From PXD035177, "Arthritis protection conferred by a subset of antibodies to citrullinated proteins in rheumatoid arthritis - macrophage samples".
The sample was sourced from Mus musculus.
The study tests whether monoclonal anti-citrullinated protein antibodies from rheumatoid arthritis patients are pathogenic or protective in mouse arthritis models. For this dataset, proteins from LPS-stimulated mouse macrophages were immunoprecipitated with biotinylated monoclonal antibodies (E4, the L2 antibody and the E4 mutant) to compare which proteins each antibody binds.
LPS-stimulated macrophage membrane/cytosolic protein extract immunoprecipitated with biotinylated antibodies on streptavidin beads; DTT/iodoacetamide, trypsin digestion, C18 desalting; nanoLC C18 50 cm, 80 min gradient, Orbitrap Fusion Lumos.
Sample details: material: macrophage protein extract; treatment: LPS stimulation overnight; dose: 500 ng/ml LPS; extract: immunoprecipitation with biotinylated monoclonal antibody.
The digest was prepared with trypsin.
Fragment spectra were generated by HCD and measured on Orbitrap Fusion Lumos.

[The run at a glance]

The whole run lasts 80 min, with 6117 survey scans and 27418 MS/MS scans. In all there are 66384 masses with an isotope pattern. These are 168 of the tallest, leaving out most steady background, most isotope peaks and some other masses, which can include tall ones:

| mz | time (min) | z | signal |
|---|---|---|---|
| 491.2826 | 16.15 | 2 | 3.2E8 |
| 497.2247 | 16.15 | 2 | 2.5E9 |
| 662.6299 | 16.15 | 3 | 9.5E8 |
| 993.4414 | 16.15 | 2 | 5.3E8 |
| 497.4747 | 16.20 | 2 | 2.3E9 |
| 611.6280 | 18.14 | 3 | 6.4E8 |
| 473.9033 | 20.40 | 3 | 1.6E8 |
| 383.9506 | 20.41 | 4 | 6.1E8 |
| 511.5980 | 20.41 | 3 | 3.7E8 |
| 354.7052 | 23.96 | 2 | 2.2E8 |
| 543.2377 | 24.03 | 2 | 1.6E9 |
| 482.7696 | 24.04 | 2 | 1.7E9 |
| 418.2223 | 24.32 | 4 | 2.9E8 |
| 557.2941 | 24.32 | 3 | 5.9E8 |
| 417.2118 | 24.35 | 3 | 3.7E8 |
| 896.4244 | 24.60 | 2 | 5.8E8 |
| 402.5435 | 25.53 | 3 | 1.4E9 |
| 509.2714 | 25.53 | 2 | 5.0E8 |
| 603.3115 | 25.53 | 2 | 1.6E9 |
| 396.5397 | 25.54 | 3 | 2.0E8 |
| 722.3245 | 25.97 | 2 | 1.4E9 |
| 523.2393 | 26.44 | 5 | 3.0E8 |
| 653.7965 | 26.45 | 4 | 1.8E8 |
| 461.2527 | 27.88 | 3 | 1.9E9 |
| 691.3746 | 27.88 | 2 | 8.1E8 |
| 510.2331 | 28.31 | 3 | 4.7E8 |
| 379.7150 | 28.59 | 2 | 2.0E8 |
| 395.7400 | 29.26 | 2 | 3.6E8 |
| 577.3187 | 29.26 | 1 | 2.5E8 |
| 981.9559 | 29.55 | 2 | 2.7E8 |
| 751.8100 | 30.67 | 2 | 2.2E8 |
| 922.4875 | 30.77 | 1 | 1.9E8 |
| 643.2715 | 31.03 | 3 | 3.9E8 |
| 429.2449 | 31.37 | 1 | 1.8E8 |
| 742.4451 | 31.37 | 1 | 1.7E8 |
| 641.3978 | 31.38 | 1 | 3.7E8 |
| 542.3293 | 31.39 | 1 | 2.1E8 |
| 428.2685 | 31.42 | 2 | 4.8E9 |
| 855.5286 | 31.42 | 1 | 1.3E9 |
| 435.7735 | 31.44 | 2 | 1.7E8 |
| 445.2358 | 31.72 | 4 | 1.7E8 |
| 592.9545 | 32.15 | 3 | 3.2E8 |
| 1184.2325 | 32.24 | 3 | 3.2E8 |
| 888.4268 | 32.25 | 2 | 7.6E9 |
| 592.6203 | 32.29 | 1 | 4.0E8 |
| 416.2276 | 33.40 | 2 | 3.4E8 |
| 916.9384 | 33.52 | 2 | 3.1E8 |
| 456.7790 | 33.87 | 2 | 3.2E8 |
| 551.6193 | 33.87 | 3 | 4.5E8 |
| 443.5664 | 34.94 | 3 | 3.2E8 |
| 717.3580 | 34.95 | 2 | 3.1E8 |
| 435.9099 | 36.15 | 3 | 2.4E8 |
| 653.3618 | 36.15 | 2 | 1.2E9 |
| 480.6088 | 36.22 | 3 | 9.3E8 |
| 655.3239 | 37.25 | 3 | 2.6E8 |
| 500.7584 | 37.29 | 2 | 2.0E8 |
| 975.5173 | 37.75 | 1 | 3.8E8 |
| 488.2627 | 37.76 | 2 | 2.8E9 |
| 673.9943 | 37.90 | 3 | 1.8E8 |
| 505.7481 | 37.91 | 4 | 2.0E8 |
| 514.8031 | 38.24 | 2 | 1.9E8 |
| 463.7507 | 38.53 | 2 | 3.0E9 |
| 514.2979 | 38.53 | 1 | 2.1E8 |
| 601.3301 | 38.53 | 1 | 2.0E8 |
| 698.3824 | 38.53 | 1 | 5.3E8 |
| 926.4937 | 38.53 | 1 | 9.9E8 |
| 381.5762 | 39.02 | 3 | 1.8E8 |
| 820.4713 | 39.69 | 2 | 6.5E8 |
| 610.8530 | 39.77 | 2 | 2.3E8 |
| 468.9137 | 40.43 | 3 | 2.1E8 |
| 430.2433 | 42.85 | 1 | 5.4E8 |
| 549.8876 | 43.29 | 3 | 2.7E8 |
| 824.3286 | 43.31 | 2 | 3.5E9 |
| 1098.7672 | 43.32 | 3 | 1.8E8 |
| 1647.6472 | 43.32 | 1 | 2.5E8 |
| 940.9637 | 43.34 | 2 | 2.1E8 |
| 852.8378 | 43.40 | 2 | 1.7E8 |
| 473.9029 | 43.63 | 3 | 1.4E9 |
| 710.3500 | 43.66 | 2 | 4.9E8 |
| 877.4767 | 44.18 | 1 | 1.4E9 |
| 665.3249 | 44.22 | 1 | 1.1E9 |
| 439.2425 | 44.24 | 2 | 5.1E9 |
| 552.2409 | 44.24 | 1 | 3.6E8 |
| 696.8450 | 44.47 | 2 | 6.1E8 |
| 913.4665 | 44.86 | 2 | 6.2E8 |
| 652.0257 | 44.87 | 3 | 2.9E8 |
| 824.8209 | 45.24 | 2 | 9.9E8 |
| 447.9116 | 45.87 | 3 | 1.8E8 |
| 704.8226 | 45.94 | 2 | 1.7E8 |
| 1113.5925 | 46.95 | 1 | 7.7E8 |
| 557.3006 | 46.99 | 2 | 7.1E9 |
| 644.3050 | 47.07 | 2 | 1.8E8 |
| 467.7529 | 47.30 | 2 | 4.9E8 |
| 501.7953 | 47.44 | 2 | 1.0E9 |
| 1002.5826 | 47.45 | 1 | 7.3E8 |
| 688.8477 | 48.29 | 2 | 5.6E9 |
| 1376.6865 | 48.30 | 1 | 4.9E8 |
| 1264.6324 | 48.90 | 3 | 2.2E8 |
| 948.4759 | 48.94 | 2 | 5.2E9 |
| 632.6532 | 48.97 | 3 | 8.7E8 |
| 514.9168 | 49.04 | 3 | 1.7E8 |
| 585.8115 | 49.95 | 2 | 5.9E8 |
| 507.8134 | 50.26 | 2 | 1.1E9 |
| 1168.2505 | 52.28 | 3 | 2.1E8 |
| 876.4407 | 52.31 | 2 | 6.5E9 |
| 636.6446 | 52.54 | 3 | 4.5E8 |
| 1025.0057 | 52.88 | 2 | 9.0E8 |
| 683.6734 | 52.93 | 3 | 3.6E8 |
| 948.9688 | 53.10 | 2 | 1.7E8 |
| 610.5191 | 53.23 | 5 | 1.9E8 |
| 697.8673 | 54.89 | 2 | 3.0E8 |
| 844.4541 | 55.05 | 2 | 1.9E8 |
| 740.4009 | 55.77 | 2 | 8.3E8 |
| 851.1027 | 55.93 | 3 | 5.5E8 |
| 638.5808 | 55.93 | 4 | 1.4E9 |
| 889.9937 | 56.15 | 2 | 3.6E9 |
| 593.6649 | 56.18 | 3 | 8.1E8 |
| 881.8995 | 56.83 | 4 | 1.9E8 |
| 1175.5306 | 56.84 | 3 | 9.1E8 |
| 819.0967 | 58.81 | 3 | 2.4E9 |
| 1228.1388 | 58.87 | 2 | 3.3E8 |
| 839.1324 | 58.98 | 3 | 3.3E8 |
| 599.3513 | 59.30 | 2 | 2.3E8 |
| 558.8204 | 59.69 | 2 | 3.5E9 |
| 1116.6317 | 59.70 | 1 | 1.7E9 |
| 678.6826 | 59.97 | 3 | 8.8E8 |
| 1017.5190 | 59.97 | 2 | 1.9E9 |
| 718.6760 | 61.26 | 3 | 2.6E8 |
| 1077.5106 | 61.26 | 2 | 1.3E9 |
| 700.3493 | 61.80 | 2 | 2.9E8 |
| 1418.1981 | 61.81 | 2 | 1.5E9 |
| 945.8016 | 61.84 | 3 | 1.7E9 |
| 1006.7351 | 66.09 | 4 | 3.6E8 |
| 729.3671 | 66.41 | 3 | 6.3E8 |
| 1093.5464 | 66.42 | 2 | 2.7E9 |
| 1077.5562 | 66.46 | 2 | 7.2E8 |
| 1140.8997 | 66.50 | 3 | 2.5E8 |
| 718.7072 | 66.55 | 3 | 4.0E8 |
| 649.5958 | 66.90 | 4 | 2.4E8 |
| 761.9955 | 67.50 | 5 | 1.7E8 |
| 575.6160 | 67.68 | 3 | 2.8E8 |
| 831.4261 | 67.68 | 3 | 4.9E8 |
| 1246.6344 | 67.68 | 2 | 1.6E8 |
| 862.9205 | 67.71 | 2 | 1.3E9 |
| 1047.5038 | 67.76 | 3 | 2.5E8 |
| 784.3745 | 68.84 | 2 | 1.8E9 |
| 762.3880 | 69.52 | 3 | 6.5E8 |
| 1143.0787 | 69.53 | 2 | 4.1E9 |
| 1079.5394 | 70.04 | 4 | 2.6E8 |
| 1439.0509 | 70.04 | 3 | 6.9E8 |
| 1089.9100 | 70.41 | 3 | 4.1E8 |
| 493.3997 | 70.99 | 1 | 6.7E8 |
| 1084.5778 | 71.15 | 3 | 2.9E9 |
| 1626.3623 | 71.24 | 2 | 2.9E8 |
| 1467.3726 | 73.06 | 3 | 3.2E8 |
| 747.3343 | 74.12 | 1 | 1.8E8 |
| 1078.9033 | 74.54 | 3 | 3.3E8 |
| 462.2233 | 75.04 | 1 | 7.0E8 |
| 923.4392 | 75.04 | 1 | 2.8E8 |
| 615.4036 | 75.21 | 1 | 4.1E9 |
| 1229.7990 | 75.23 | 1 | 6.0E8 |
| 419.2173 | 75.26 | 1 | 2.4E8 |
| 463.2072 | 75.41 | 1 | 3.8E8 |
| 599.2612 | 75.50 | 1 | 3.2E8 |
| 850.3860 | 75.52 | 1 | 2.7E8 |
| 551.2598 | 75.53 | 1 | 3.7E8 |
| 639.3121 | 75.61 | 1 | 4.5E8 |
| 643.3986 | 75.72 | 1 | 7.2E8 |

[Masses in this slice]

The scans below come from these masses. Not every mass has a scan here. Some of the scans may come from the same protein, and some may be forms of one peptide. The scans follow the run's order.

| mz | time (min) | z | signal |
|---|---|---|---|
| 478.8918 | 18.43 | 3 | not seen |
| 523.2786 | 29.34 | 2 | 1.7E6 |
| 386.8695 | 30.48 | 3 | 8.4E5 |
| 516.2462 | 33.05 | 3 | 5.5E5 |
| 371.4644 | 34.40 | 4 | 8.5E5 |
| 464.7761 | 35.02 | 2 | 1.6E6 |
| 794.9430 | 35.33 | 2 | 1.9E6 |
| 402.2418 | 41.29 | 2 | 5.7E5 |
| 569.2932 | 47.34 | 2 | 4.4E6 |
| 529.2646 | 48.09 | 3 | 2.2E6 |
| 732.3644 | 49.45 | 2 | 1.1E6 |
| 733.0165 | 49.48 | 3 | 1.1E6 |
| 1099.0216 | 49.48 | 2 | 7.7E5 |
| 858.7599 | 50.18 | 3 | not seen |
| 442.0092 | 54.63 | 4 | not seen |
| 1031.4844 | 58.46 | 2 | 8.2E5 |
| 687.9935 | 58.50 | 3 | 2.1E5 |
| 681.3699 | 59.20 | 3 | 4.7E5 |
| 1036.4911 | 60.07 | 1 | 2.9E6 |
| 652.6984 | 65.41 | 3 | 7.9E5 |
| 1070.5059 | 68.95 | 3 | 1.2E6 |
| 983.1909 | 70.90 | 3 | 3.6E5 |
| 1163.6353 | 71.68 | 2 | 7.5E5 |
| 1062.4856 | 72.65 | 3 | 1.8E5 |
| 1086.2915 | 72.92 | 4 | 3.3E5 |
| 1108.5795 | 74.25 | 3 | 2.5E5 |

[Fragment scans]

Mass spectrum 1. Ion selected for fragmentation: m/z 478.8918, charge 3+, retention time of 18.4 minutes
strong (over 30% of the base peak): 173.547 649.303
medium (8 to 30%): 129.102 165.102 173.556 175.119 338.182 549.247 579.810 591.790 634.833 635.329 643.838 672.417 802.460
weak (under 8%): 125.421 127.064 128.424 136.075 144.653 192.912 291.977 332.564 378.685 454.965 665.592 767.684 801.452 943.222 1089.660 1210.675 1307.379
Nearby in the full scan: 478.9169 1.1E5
Annotated peaks: 175.119 = y1; 338.182 = y2; 591.790 = y9 2+; 649.303 = y10 2+; 549.247 = b9 2+; 136.075 = Imm-Y
ID: HDESTRELEYR
Match confidence: probable
Close rivals: n/a

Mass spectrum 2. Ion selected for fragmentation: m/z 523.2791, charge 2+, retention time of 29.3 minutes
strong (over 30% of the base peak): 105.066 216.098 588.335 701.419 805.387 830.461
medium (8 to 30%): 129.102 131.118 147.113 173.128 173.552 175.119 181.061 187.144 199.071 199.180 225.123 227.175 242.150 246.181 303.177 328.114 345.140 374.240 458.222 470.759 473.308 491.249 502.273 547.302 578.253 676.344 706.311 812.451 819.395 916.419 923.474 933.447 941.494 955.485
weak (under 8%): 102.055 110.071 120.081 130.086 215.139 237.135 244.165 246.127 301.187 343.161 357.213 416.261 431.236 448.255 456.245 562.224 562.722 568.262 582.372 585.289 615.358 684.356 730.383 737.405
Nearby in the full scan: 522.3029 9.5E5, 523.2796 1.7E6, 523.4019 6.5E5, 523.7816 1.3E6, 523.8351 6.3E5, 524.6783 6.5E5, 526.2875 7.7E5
Annotated peaks: 147.113 = y1; 246.181 = y2; 374.240 = y3; 473.308 = y4; 588.335 = y5; 701.419 = y6; 830.461 = y7; 216.098 = b2; 345.140 = b3; 458.222 = b4; 129.102 = y1-H2O; 130.086 = y1-NH3; 357.213 = y3-NH3; 812.451 = y7-H2O; 941.494 = y8-NH3; 470.759 = y8-H2O 2+; 199.071 = b2-NH3; 328.114 = b3-NH3; 343.161 = int(DVQ); 456.245 = int(LDVQ); 102.055 = Imm-E
ID: SQELDVQVK
Match confidence: secure
Close rivals: n/a
Looks chimeric with: LQEEMLQR, 2+, precursor 523.77. Ions: 175.119 = y1; 242.150 = b2; 303.177 = y2; 416.261 = y3; 547.302 = y4; 676.344 = y5; 805.387 = y6; 933.447 = y7

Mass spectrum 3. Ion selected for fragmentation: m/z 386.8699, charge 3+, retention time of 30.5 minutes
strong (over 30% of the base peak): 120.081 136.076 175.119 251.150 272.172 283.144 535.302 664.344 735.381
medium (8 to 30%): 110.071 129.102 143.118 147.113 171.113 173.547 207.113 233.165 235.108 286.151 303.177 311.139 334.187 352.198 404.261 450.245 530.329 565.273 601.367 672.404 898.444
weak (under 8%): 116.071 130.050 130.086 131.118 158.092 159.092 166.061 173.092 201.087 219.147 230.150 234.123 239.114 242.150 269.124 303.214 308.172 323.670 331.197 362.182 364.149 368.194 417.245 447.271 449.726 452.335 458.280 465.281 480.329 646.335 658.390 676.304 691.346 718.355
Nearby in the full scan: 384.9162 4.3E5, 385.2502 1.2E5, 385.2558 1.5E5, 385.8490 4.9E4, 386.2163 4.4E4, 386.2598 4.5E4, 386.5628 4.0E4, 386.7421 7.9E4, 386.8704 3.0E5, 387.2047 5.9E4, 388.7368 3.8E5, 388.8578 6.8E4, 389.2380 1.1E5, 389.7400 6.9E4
Annotated peaks: 175.119 = y1; 303.214 = y2; 404.261 = y3; 535.302 = y4; 664.344 = y5; 735.381 = y6; 368.194 = y6 2+; 898.444 = y7; 449.726 = y7 2+; 158.092 = y1-NH3; 646.335 = y5-H2O; 323.670 = y5-H2O 2+; 718.355 = y6-NH3; 233.165 = a2; 173.092 = int(AE-CO); 201.087 = int(AE); 207.113 = int(YA-CO); 230.150 = int(TK); 235.108 = int(YA); 283.144 = int(FY-CO); 311.139 = int(FY); 364.149 = int(YAE); 120.081 = Imm-F; 136.076 = Imm-Y
ID: IFYAEMTKR
Match confidence: secure
Close rivals: n/a

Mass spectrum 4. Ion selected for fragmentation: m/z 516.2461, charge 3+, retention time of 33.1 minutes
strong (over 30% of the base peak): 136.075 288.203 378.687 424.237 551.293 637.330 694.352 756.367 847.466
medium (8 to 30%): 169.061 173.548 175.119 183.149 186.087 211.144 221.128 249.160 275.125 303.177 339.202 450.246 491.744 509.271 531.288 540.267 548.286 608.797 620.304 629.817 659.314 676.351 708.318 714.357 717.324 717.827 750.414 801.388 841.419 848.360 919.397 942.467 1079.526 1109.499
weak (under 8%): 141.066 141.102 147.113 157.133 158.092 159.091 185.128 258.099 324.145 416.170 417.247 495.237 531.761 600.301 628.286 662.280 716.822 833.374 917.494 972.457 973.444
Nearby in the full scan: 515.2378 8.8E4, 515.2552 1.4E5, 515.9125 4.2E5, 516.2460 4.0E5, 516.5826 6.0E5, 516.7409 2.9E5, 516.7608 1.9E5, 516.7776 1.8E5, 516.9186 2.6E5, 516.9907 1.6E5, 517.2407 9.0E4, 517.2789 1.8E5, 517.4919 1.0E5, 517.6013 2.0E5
Annotated peaks: 175.119 = y1; 303.177 = y2; 450.246 = y3; 551.293 = y4; 714.357 = y5; 801.388 = y6; 717.324 = y11 2+; 833.374 = b7; 158.092 = y1-NH3; 708.318 = y11-H2O 2+; 339.202 = b3-H2O; 136.075 = Imm-Y; 717.827 = y11 2+ isotope
ID: LDKMEESYTFQR
Match confidence: secure
Close rivals: n/a

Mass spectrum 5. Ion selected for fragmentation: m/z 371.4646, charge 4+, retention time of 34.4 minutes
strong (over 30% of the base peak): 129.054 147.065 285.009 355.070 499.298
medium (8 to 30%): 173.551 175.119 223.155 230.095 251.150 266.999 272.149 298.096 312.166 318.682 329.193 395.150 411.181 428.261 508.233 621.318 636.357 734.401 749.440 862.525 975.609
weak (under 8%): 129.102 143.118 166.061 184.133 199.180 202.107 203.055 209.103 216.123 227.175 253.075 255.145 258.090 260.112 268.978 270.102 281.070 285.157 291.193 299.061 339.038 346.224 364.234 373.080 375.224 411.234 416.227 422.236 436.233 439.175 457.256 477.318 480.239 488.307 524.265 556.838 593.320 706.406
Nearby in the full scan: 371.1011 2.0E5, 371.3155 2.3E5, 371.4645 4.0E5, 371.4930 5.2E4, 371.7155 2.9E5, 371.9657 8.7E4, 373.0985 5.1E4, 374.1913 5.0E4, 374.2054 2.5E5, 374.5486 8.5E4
Annotated peaks: 175.119 = y1; 329.193 = y3; 428.261 = y4; 499.298 = y5; 636.357 = y6; 318.682 = y6 2+; 749.440 = y7; 375.224 = y7 2+; 862.525 = y8; 975.609 = y9; 488.307 = y9 2+; 556.838 = y10 2+; 457.256 = y12 3+; 508.233 = b4; 621.318 = b5; 734.401 = b6; 255.145 = y2-NH3; 312.166 = y3-NH3; 411.234 = y4-NH3; 480.239 = a4; 593.320 = a5; 706.406 = a6; 364.234 = int(HLI); 395.150 = int(PC[+57.0215]H); 411.181 = int(C[+57.0215]HL); 477.318 = int(HLII); 524.265 = int(C[+57.0215]HLI)
ID: LPC[+57.0215]HLIIHAVGPR
Match confidence: secure
Close rivals: n/a

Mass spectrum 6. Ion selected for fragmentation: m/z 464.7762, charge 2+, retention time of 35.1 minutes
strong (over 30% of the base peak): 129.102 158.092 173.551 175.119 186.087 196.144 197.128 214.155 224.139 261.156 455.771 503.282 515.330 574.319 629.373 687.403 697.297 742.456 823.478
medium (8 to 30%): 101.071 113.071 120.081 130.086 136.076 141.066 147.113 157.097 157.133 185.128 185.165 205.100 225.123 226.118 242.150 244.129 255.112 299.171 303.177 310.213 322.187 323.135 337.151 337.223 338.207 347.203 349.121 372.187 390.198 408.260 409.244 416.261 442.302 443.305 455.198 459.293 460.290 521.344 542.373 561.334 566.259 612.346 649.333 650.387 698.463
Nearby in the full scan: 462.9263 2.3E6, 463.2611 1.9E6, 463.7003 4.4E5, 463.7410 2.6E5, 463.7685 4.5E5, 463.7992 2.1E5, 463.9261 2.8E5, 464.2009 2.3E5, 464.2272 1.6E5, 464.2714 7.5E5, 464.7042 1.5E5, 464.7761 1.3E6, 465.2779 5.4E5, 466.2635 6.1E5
Annotated peaks: 147.113 = y1; 261.156 = y2; 390.198 = y3; 503.282 = y4; 574.319 = y5; 687.403 = y6; 242.150 = b2; 129.102 = y1-H2O; 130.086 = y1-NH3; 244.129 = y2-NH3; 372.187 = y3-H2O; 224.139 = b2-H2O; 225.123 = b2-NH3; 337.223 = b3-H2O; 338.207 = b3-NH3; 408.260 = b4-H2O; 409.244 = b4-NH3; 521.344 = b5-H2O; 650.387 = b6-H2O; 101.071 = a1; 214.155 = a2; 455.771 = parent-H2O 2+
ID: QLIALENK
Match confidence: secure
Close rivals: n/a

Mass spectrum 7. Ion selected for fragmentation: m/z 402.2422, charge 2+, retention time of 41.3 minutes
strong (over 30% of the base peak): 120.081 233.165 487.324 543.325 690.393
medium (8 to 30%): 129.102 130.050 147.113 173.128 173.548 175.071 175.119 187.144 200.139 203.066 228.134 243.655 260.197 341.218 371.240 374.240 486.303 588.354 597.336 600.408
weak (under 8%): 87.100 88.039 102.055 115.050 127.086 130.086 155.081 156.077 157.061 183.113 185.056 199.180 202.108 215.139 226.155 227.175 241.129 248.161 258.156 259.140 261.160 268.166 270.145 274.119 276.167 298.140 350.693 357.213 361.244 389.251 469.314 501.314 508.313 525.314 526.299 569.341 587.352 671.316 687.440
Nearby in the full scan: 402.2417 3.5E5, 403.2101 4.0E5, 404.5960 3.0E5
Annotated peaks: 175.119 = y1; 276.167 = y2; 389.251 = y3; 486.303 = y4; 243.655 = y4 2+; 543.325 = y5; 690.393 = y6; 261.160 = b2; 258.156 = y2-H2O; 259.140 = y2-NH3; 371.240 = y3-H2O; 525.314 = y5-H2O; 526.299 = y5-NH3; 233.165 = a2; 127.086 = int(GP-CO); 155.081 = int(GP); 187.144 = int(LT-CO); 215.139 = int(LT); 268.166 = int(GPL); 120.081 = Imm-F
ID: LFGPLTR
Match confidence: secure
Close rivals: n/a

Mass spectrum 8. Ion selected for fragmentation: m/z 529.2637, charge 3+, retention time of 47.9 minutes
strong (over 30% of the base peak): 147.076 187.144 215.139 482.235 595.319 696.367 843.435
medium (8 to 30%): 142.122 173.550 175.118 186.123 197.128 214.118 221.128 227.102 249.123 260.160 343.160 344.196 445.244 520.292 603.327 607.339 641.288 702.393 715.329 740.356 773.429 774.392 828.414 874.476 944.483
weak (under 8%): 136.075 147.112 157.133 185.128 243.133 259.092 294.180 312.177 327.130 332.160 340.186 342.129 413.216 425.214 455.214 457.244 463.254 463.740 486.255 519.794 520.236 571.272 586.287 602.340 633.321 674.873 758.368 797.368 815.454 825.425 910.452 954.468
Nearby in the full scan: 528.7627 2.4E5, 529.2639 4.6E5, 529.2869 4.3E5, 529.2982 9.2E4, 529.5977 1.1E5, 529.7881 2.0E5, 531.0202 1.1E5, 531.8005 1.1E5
Annotated peaks: 147.112 = y1; 294.180 = y2; 457.244 = y3; 586.287 = y4; 715.329 = y5; 828.414 = y6; 758.368 = b7; 910.452 = y7-NH3; 327.130 = b3-H2O; 641.288 = b6-H2O; 740.356 = b7-H2O; 136.075 = Imm-Y
ID: ESQAKDVIEEYFK
Match confidence: probable
Close rivals: n/a
Looks chimeric with: LTFTIGYSR, 2+, precursor 529.29. Ions: 175.118 = y1; 215.139 = b2; 425.214 = y3; 463.254 = b4; 482.235 = y4; 595.319 = y5; 696.367 = y6; 843.435 = y7; 944.483 = y8

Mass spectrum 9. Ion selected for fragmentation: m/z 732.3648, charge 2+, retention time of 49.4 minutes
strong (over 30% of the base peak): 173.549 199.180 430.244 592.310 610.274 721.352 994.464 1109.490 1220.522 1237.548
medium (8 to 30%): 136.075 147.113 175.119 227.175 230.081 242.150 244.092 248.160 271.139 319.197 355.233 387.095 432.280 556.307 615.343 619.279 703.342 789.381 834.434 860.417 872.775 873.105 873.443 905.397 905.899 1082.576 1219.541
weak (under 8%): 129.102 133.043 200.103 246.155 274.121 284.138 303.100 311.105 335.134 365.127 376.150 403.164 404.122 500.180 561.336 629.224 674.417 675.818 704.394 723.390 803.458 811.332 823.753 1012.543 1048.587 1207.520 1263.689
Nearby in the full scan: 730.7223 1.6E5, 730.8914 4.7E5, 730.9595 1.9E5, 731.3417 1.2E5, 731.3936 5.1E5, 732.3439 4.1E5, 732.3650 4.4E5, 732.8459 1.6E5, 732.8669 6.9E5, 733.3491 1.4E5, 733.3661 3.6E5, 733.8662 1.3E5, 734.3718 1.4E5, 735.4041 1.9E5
Annotated peaks: 147.113 = y1; 248.160 = y2; 319.197 = y3; 432.280 = y4; 592.310 = y5; 721.352 = y6; 834.434 = y7; 994.464 = y8; 1109.490 = y9; 1237.548 = y10; 619.279 = y10 2+; 675.818 = y11 2+; 227.175 = b2; 355.233 = b3; 129.102 = y1-H2O; 703.342 = y6-H2O; 1219.541 = y10-H2O; 1220.522 = y10-NH3; 610.274 = y10-H2O 2+; 199.180 = a2; 242.150 = int(IQ); 244.092 = int(QD); 274.121 = int(C[+57.0215]L); 403.164 = int(C[+57.0215]LE); 404.122 = int(QDC[+57.0215]); 133.043 = Imm-C(cam)
ID: LIQDC[+57.0215]LEC[+57.0215]LATK
Match confidence: secure
Close rivals: n/a

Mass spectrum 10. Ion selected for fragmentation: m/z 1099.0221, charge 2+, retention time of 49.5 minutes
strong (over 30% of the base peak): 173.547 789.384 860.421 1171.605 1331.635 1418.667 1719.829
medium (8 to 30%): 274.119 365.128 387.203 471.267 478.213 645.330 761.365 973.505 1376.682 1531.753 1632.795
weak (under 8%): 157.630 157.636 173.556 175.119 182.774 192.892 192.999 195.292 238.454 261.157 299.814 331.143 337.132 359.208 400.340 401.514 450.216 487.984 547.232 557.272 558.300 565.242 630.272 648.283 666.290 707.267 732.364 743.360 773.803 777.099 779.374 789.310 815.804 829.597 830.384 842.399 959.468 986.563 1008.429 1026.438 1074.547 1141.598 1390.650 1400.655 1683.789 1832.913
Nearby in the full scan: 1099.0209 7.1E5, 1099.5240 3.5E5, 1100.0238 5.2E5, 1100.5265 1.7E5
Annotated peaks: 175.119 = y1; 471.267 = y4; 558.300 = y5; 645.330 = y6; 732.364 = y7; 789.384 = y8; 860.421 = y9; 973.505 = y10; 1074.547 = y11; 1171.605 = y12; 1331.635 = y13; 1418.667 = y14; 1531.753 = y15; 1632.795 = y16; 1719.829 = y17; 1832.913 = y18; 365.128 = b3; 478.213 = b4; 565.242 = b5; 666.290 = b6; 779.374 = b7; 1026.438 = b9; 1400.655 = y14-H2O; 547.232 = b5-H2O; 648.283 = b6-H2O; 761.365 = b7-H2O; 1008.429 = b9-H2O; 1390.650 = b13-H2O; 337.132 = a3; 450.216 = a4; 274.119 = int(C[+57.0215]I); 331.143 = int(GC[+57.0215]I)
ID: FGC[+57.0215]ISTLSC[+57.0215]PTLAGSSSPAQR
Match confidence: secure
Close rivals: n/a

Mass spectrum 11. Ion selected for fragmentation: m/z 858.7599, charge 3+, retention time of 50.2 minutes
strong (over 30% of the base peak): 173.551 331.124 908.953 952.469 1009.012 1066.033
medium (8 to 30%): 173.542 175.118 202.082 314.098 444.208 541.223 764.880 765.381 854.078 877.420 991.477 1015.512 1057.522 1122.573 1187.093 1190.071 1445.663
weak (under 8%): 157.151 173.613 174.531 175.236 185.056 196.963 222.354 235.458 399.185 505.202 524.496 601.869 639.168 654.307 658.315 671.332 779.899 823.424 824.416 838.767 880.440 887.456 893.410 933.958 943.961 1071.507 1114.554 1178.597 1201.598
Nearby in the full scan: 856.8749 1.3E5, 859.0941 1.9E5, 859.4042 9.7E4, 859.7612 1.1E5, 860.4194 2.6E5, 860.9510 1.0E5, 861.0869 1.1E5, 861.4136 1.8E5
Annotated peaks: 175.118 = y1; 779.899 = y14 2+; 823.424 = y15 2+; 880.440 = y16 2+; 908.953 = y17 2+; 952.469 = y18 2+; 1009.012 = y19 2+; 1066.033 = y20 2+; 1122.573 = y21 2+; 1187.093 = y22 2+; 202.082 = b2; 331.124 = b3; 444.208 = b4; 671.332 = b6; 943.961 = y18-NH3 2+; 1057.522 = y20-NH3 2+; 185.056 = b2-NH3; 314.098 = b3-NH3; 541.223 = b5-NH3; 654.307 = b6-NH3
ID: SNELNLSGNSGALALQWSSGEQRR
Match confidence: probable
Close rivals: n/a

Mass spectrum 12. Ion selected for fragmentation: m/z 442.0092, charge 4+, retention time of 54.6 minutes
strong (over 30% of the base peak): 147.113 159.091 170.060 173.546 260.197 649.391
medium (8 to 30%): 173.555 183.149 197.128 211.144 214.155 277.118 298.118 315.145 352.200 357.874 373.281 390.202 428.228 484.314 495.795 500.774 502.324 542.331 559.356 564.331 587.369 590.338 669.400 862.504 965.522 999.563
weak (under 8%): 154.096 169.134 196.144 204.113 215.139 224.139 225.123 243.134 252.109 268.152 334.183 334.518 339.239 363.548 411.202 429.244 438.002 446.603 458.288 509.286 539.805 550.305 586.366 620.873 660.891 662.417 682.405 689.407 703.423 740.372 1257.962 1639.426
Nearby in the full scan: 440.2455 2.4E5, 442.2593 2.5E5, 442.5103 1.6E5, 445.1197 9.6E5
Annotated peaks: 147.113 = y1; 260.197 = y2; 373.281 = y3; 502.324 = y4; 649.391 = y5; 862.504 = y7; 999.563 = y8; 564.331 = y9 2+; 620.873 = y10 2+; 669.400 = y11 2+; 446.603 = y11 3+; 315.145 = b2; 428.228 = b3; 509.286 = b8 2+; 484.314 = y4-H2O; 660.891 = y11-NH3 2+; 298.118 = b2-NH3; 411.202 = b3-NH3; 500.774 = b8-NH3 2+; 550.305 = b9-NH3 2+; 339.239 = int(PIK); 390.202 = int(FEI); 590.338 = int(PIKHN); 689.407 = int(PIKHNV); 159.091 = Imm-W
ID: WQIPIKHNVFEILK
Match confidence: secure
Close rivals: n/a

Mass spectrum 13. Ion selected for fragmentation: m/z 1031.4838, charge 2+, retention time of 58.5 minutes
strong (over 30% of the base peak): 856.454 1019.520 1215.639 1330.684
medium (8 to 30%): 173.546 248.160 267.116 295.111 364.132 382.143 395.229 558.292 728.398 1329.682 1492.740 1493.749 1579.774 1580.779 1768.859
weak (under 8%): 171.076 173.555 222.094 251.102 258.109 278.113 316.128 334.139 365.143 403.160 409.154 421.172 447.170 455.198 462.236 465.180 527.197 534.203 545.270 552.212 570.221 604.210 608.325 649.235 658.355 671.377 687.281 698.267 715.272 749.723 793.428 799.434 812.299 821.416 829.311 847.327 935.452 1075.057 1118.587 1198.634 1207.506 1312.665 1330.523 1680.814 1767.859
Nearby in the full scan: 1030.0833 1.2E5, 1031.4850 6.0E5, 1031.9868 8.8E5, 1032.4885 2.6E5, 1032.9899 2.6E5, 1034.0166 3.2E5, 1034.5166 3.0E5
Annotated peaks: 248.160 = y2; 395.229 = y3; 558.292 = y4; 671.377 = y5; 728.398 = y6; 799.434 = y7; 856.454 = y8; 1019.520 = y9; 1118.587 = y10; 1215.639 = y11; 608.325 = y11 2+; 1329.682 = y12; 1492.740 = y13; 1579.774 = y14; 1680.814 = y15; 1767.859 = y16; 295.111 = b2; 382.143 = b3; 570.221 = b5; 847.327 = b7; 1312.665 = y12-NH3; 364.132 = b3-H2O; 465.180 = b4-H2O; 552.212 = b5-H2O; 715.272 = b6-H2O; 829.311 = b7-H2O; 267.116 = a2; 251.102 = int(YS); 278.113 = int(YN); 365.143 = int(SYN); 545.270 = int(PVYGAG); 1330.684 = y12 isotope; 1493.749 = y13 isotope; 1580.779 = y14 isotope; 1768.859 = y16 isotope
ID: MYSTSYNPVYGAGIYFTK
Match confidence: secure
Close rivals: n/a

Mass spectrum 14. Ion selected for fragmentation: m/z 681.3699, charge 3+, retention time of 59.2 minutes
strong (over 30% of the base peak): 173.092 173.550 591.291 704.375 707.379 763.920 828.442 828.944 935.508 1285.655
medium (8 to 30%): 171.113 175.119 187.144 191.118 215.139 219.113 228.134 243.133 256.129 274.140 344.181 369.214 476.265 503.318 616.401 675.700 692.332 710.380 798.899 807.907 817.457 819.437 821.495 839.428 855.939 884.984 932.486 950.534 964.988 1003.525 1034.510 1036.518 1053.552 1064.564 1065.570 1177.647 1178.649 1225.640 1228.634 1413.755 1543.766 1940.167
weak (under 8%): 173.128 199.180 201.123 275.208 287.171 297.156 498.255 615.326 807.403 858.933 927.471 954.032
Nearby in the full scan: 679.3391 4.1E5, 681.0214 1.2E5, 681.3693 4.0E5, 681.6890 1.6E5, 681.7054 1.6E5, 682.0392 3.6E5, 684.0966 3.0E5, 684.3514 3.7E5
Annotated peaks: 175.119 = y1; 476.265 = y4; 591.291 = y5; 704.375 = y6; 817.457 = y7; 932.486 = y8; 1003.525 = y9; 1228.634 = y11; 1285.655 = y12; 1413.755 = y13; 707.379 = y13 2+; 763.920 = y14 2+; 828.442 = y15 2+; 884.984 = y16 2+; 935.508 = y17 2+; 173.092 = b2; 274.140 = b3; 1225.640 = b12; 819.437 = b16 2+; 344.181 = y6-NH3 2+; 256.129 = b3-H2O; 369.214 = b4-H2O; 498.255 = b5-H2O; 675.700 = parent-NH3 3+; 187.144 = int(TL-CO); 215.139 = int(TL); 243.133 = int(LE); 297.156 = int(PQA); 828.944 = y15 2+ isotope
ID: TATLEIKGPQADLIDAVMR
Match confidence: secure
Close rivals: n/a
Looks chimeric with: LGGSLADSYLDEGFLLDKK, 3+, precursor 681.02. Ions: 171.113 = b2; 228.134 = b3; 275.208 = y2; 503.318 = y4; 616.401 = y5; 1064.564 = y9; 1177.647 = y10

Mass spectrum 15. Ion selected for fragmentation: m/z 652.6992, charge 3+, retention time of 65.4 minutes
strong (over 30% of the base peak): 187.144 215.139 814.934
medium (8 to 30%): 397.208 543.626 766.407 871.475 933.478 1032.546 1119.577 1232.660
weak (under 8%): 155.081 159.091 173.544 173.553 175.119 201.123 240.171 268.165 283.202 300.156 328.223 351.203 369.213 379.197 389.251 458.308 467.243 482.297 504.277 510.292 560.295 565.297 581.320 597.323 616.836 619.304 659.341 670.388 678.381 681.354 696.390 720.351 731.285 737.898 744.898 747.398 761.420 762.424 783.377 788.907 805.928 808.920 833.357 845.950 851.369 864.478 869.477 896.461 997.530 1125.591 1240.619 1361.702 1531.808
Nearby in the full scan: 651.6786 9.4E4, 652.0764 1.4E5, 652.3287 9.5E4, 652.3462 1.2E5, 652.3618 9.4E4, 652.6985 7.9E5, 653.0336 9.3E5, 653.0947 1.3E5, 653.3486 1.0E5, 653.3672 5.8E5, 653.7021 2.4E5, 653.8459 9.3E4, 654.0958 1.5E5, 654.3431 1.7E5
Annotated peaks: 175.119 = y1; 389.251 = y3; 504.277 = y4; 619.304 = y5; 747.398 = y6; 933.478 = y7; 467.243 = y7 2+; 1032.546 = y8; 1119.577 = y9; 560.295 = y9 2+; 1232.660 = y10; 616.836 = y10 2+; 1361.702 = y11; 681.354 = y11 2+; 737.898 = y12 2+; 1531.808 = y13; 766.407 = y13 2+; 814.934 = y14 2+; 543.626 = y14 3+; 871.475 = y15 2+; 581.320 = y15 3+; 215.139 = b2; 328.223 = b3; 482.297 = b5; 805.928 = y14-H2O 2+; 187.144 = a2; 155.081 = int(PG); 201.123 = int(LS); 268.165 = int(IPG); 300.156 = int(GIE); 397.208 = int(PGIE); 510.292 = int(PGIEL); 597.323 = int(PGIELS); 159.091 = Imm-W
ID: TLIPGIELSVWKDDLTR
Match confidence: secure
Close rivals: n/a

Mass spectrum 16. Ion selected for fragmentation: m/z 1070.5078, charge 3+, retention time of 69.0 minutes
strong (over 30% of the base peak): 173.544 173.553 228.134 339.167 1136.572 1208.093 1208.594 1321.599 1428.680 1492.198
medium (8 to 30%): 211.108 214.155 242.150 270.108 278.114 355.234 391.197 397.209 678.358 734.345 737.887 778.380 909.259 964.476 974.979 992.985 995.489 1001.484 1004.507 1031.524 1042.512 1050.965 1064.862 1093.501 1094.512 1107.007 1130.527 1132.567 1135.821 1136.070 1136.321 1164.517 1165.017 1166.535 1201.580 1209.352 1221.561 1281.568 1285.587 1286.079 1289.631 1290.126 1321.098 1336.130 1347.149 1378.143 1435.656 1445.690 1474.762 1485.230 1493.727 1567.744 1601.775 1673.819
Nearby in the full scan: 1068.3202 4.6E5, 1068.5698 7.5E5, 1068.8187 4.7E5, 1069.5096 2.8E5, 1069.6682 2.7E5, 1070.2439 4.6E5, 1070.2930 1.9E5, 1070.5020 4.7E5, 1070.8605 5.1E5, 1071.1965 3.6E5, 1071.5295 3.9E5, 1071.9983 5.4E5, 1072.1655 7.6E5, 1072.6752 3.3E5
Annotated peaks: 734.345 = y7; 1093.501 = y10; 1107.007 = y20 2+; 1164.517 = y21 2+; 1285.587 = y23 2+; 1321.098 = y24 2+; 228.134 = b2; 211.108 = b2-NH3; 1094.512 = y10 isotope; 1165.017 = y21 2+ isotope; 1286.079 = y23 2+ isotope; 1321.599 = y24 2+ isotope
ID: VQLDLAEIDLSQGAAQWYDLMDDRDKGGS
Match confidence: probable
Close rivals: n/a

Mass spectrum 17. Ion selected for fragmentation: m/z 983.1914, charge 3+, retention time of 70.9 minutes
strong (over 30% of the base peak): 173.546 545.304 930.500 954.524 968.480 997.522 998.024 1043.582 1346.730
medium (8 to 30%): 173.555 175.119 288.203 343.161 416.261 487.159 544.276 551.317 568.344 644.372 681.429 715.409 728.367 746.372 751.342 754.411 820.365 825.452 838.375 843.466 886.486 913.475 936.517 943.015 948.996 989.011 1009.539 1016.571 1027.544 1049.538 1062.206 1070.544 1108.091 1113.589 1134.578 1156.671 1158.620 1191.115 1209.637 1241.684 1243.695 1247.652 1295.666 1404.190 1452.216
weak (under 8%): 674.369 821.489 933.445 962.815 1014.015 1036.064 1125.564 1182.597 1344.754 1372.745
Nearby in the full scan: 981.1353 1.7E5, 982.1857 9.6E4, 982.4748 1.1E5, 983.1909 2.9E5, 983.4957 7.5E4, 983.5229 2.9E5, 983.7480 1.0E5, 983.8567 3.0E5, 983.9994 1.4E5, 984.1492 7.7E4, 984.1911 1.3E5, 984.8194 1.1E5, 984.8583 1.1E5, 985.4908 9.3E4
Annotated peaks: 175.119 = y1; 288.203 = y2; 416.261 = y3; 545.304 = y4; 644.372 = y5; 715.409 = y6; 843.466 = y7; 930.500 = y8; 1043.582 = y9; 1156.671 = y10; 1243.695 = y11; 1372.745 = y12; 948.996 = y17 2+; 997.522 = y18 2+; 568.344 = b5; 681.429 = b6; 954.524 = b9; 1344.754 = b13; 825.452 = y7-H2O; 913.475 = y8-NH3; 989.011 = y18-NH3 2+; 1125.564 = y21-NH3 2+; 1295.666 = y24-NH3 2+; 551.317 = b5-NH3; 936.517 = b9-H2O; 998.024 = y18 2+ isotope
ID: LLNQVLGSEPPPVC[+57.0215]AESLLSQAVEQLR
Match confidence: secure
Close rivals: n/a

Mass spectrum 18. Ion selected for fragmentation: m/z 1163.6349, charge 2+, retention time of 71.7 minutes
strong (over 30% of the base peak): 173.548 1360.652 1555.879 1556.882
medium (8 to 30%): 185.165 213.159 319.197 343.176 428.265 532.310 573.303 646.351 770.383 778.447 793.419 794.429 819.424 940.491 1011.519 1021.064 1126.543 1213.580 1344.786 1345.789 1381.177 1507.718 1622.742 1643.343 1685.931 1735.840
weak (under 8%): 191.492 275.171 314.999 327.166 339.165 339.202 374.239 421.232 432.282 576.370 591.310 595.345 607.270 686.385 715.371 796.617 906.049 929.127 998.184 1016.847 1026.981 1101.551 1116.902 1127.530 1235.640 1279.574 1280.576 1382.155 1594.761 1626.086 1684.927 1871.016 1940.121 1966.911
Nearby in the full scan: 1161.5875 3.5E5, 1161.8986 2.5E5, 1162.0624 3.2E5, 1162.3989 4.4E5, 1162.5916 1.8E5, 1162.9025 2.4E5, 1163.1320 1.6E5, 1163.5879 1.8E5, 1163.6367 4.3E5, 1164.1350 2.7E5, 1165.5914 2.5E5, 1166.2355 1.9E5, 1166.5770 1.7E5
Annotated peaks: 319.197 = y3; 432.282 = y4; 595.345 = y5; 1344.786 = y12; 1555.879 = y14; 778.447 = y14 2+; 1684.927 = y15; 343.176 = b3; 770.383 = b7; 1345.789 = y12 isotope; 1556.882 = y14 isotope; 1685.931 = y15 isotope
ID: VWGIGQEPNPVQLLQAYIATK isolated at M+1
Match confidence: probable
Close rivals: n/a

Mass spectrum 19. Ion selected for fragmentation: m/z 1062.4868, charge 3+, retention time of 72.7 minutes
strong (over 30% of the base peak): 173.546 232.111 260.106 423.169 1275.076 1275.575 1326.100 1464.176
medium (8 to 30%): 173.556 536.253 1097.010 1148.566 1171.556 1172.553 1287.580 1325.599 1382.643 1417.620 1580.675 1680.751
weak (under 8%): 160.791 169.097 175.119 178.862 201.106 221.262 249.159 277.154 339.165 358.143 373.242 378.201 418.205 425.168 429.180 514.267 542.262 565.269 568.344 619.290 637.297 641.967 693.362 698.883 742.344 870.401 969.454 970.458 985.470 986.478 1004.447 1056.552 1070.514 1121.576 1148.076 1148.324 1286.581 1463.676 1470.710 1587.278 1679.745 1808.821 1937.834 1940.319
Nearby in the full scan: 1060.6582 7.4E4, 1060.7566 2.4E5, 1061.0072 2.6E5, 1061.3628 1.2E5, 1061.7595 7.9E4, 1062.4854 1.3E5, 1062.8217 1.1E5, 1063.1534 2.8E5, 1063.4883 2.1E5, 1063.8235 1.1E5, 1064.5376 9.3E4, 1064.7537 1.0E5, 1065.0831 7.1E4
Annotated peaks: 175.119 = y1; 418.205 = y3; 565.269 = y4; 693.362 = y5; 985.470 = y7; 1171.556 = y8; 1286.581 = y9; 1417.620 = y10; 1580.675 = y11; 1679.745 = y12; 1004.447 = y15 2+; 1275.076 = y20 2+; 1325.599 = y21 2+; 1463.676 = y23 2+; 260.106 = b2; 423.169 = b3; 536.253 = b4; 637.297 = b5; 619.290 = b5-H2O; 232.111 = a2; 358.143 = int(PME); 378.201 = int(YIT); 429.180 = int(PMEA); 542.262 = int(PMEAL); 986.478 = y7 isotope; 1172.553 = y8 isotope; 1275.575 = y20 2+ isotope; 1287.580 = y9 isotope; 1326.100 = y21 2+ isotope; 1680.751 = y12 isotope
ID: C[+57.0215]VYITPMEALAEQVYMDWYEKFQDR
Match confidence: secure
Close rivals: n/a

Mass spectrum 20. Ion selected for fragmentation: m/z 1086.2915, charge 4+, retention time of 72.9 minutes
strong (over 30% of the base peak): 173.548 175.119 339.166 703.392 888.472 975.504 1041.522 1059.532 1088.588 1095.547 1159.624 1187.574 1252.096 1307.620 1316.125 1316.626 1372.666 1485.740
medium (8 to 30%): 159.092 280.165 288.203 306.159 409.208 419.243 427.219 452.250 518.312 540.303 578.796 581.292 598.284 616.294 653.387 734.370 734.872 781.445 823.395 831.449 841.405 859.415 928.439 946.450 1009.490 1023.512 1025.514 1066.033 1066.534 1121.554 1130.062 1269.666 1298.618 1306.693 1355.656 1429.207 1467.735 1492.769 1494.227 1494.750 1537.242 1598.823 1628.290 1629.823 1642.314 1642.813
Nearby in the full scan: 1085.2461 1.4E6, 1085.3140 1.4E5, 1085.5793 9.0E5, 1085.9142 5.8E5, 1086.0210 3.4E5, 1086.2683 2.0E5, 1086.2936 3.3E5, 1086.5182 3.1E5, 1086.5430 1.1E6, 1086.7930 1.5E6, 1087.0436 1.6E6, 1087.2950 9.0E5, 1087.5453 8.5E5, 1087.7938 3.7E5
Annotated peaks: 175.119 = y1; 306.159 = y2; 419.243 = y3; 518.312 = y4; 703.392 = y6; 831.449 = y7; 888.472 = y8; 975.504 = y9; 1088.588 = y10; 1159.624 = y11; 1306.693 = y12; 1492.769 = y13; 1629.823 = y14; 1009.490 = y17 2+; 1066.033 = y18 2+; 1130.062 = y19 2+; 1187.574 = y20 2+; 1252.096 = y21 2+; 1316.125 = y22 2+; 1372.666 = y23 2+; 1429.207 = y24 2+; 1537.242 = y26 2+; 1642.314 = y28 2+; 1025.514 = y37 4+; 616.294 = b7; 859.415 = b10; 946.450 = b11; 1059.532 = b12; 1269.666 = b14; 1485.740 = b16; 1598.823 = b17; 1121.554 = y19-NH3 2+; 1307.620 = y22-NH3 2+; 598.284 = b7-H2O; 841.405 = b10-H2O; 928.439 = b11-H2O; 1041.522 = b12-H2O; 1467.735 = b16-H2O; 427.219 = int(PLSE); 540.303 = int(PLSEL); 653.387 = int(PLSELL); 159.092 = Imm-W; 1066.534 = y18 2+ isotope; 1316.626 = y22 2+ isotope; 1642.813 = y28 2+ isotope
ID: GEGTGTLGSVSLPLSELLQEDQLC[+57.0215]LDHWFALSGQGQVLMR
Match confidence: secure
Close rivals: n/a

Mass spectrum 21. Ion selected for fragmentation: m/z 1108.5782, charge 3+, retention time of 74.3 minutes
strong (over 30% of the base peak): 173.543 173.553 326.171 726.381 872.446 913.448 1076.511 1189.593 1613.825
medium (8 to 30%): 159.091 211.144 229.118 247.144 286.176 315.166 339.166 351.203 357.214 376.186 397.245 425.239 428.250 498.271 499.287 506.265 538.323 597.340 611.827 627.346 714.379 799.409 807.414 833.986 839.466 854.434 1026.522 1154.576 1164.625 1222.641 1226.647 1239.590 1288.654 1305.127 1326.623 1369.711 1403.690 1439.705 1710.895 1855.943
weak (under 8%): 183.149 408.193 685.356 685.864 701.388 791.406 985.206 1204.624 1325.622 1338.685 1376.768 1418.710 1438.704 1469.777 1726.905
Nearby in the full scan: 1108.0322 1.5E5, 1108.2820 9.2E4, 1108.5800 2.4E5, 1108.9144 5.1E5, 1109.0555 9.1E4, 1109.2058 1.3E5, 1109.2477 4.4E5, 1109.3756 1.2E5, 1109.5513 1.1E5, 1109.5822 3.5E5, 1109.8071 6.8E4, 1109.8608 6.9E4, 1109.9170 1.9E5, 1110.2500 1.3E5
Annotated peaks: 506.265 = y4; 913.448 = y7; 1076.511 = y8; 1189.593 = y9; 1288.654 = y10; 1403.690 = y11; 1613.825 = y13; 807.414 = y13 2+; 1726.905 = y14; 1855.943 = y15; 1226.647 = y21 2+; 286.176 = b3; 357.214 = b4; 428.250 = b5; 499.287 = b6; 627.346 = b7; 714.379 = b8; 872.446 = b10; 1026.522 = b12; 1222.641 = b14; 1369.711 = b15; 1710.895 = b18; 854.434 = b10-H2O; 1204.624 = b14-H2O; 183.149 = int(LP-CO); 211.144 = int(LP); 229.118 = int(VE); 247.144 = int(VF); 326.171 = int(PLD); 351.203 = int(PGPV); 376.186 = int(FVE); 408.193 = int(PYF); 425.239 = int(PLDV); 498.271 = int(PGPVF); 538.323 = int(PLDVL); 597.340 = int(PGPVFV); 701.388 = int(PLDVLY)
ID: TAIAAAQSGTPGPVFVELPLDVLYPYFMVEK
Match confidence: secure
Close rivals: n/a

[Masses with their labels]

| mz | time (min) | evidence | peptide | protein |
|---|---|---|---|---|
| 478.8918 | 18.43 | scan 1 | HDESTRELEYR | Taok3 |
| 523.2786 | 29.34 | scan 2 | SQELDVQVK | Esyt1 |
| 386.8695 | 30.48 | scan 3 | IFYAEMTKR | Parp9 |
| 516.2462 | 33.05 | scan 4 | LDKMEESYTFQR | Parp9 |
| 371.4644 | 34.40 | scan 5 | LPC[+57.0215]HLIIHAVGPR | Parp9 |
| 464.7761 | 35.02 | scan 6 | QLIALENK | Taok3 |
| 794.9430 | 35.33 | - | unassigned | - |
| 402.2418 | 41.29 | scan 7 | LFGPLTR | Cyba (or a close relative) |
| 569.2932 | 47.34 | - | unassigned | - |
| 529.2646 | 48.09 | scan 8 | ESQAKDVIEEYFK | Rps12 |
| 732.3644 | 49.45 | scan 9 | LIQDC[+57.0215]LEC[+57.0215]LATK | Trim14 |
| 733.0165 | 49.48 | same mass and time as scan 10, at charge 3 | FGC[+57.0215]ISTLSC[+57.0215]PTLAGSSSPAQR | Parp9 |
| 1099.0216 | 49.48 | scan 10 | FGC[+57.0215]ISTLSC[+57.0215]PTLAGSSSPAQR | Parp9 |
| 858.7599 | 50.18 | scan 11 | SNELNLSGNSGALALQWSSGEQRR | Parp9 |
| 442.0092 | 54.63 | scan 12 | WQIPIKHNVFEILK | Parp9 |
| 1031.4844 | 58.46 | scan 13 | MYSTSYNPVYGAGIYFTK | Parp9 |
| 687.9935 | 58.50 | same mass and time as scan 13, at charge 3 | MYSTSYNPVYGAGIYFTK | Parp9 |
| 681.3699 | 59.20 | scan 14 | TATLEIKGPQADLIDAVMR | Parp9 |
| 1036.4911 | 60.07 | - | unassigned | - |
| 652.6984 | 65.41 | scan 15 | TLIPGIELSVWKDDLTR | Parp9 |
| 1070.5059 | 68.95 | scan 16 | VQLDLAEIDLSQGAAQWYDLMDDRDKGGS | Esyt1 |
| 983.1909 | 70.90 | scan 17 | LLNQVLGSEPPPVC[+57.0215]AESLLSQAVEQLR | Plekho2 |
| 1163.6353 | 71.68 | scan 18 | VWGIGQEPNPVQLLQAYIATK isolated at M+1 | Trim14 |
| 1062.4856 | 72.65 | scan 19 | C[+57.0215]VYITPMEALAEQVYMDWYEKFQDR | Snrnp200 |
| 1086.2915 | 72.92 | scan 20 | GEGTGTLGSVSLPLSELLQEDQLC[+57.0215]LDHWFALSGQGQVLMR | Esyt1 |
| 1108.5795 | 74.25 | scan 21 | TAIAAAQSGTPGPVFVELPLDVLYPYFMVEK | Ilvbl |

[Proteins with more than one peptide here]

- Scans 1 and 6: 2 peptides of Serine/threonine-protein kinase TAO3 (Taok3, Q8BYC6). These scans cover residues 474-481 and 652-662 of its 898 residues.
- Scans 2, 16 and 20: 3 peptides of Extended synaptotagmin-1 (Esyt1, Q3U7R1). These scans cover residues 528-536, 854-893 and 1064-1092 of its 1092 residues.
- Scans 3, 4, 5, 10, 11, 12, 13, 14 and 15: 9 peptides of Protein mono-ADP-ribosyltransferase PARP9 (Parp9, Q8CAS9). These scans cover residues 63-76, 90-110, 115-131, 190-202, 483-515, 589-607, 641-652 and 730-747 of its 866 residues.
- Scans 9 and 18: 2 peptides of Tripartite motif-containing protein 14 (Trim14, Q8BVW3). These scans cover residues 69-80 and 163-183 of its 440 residues.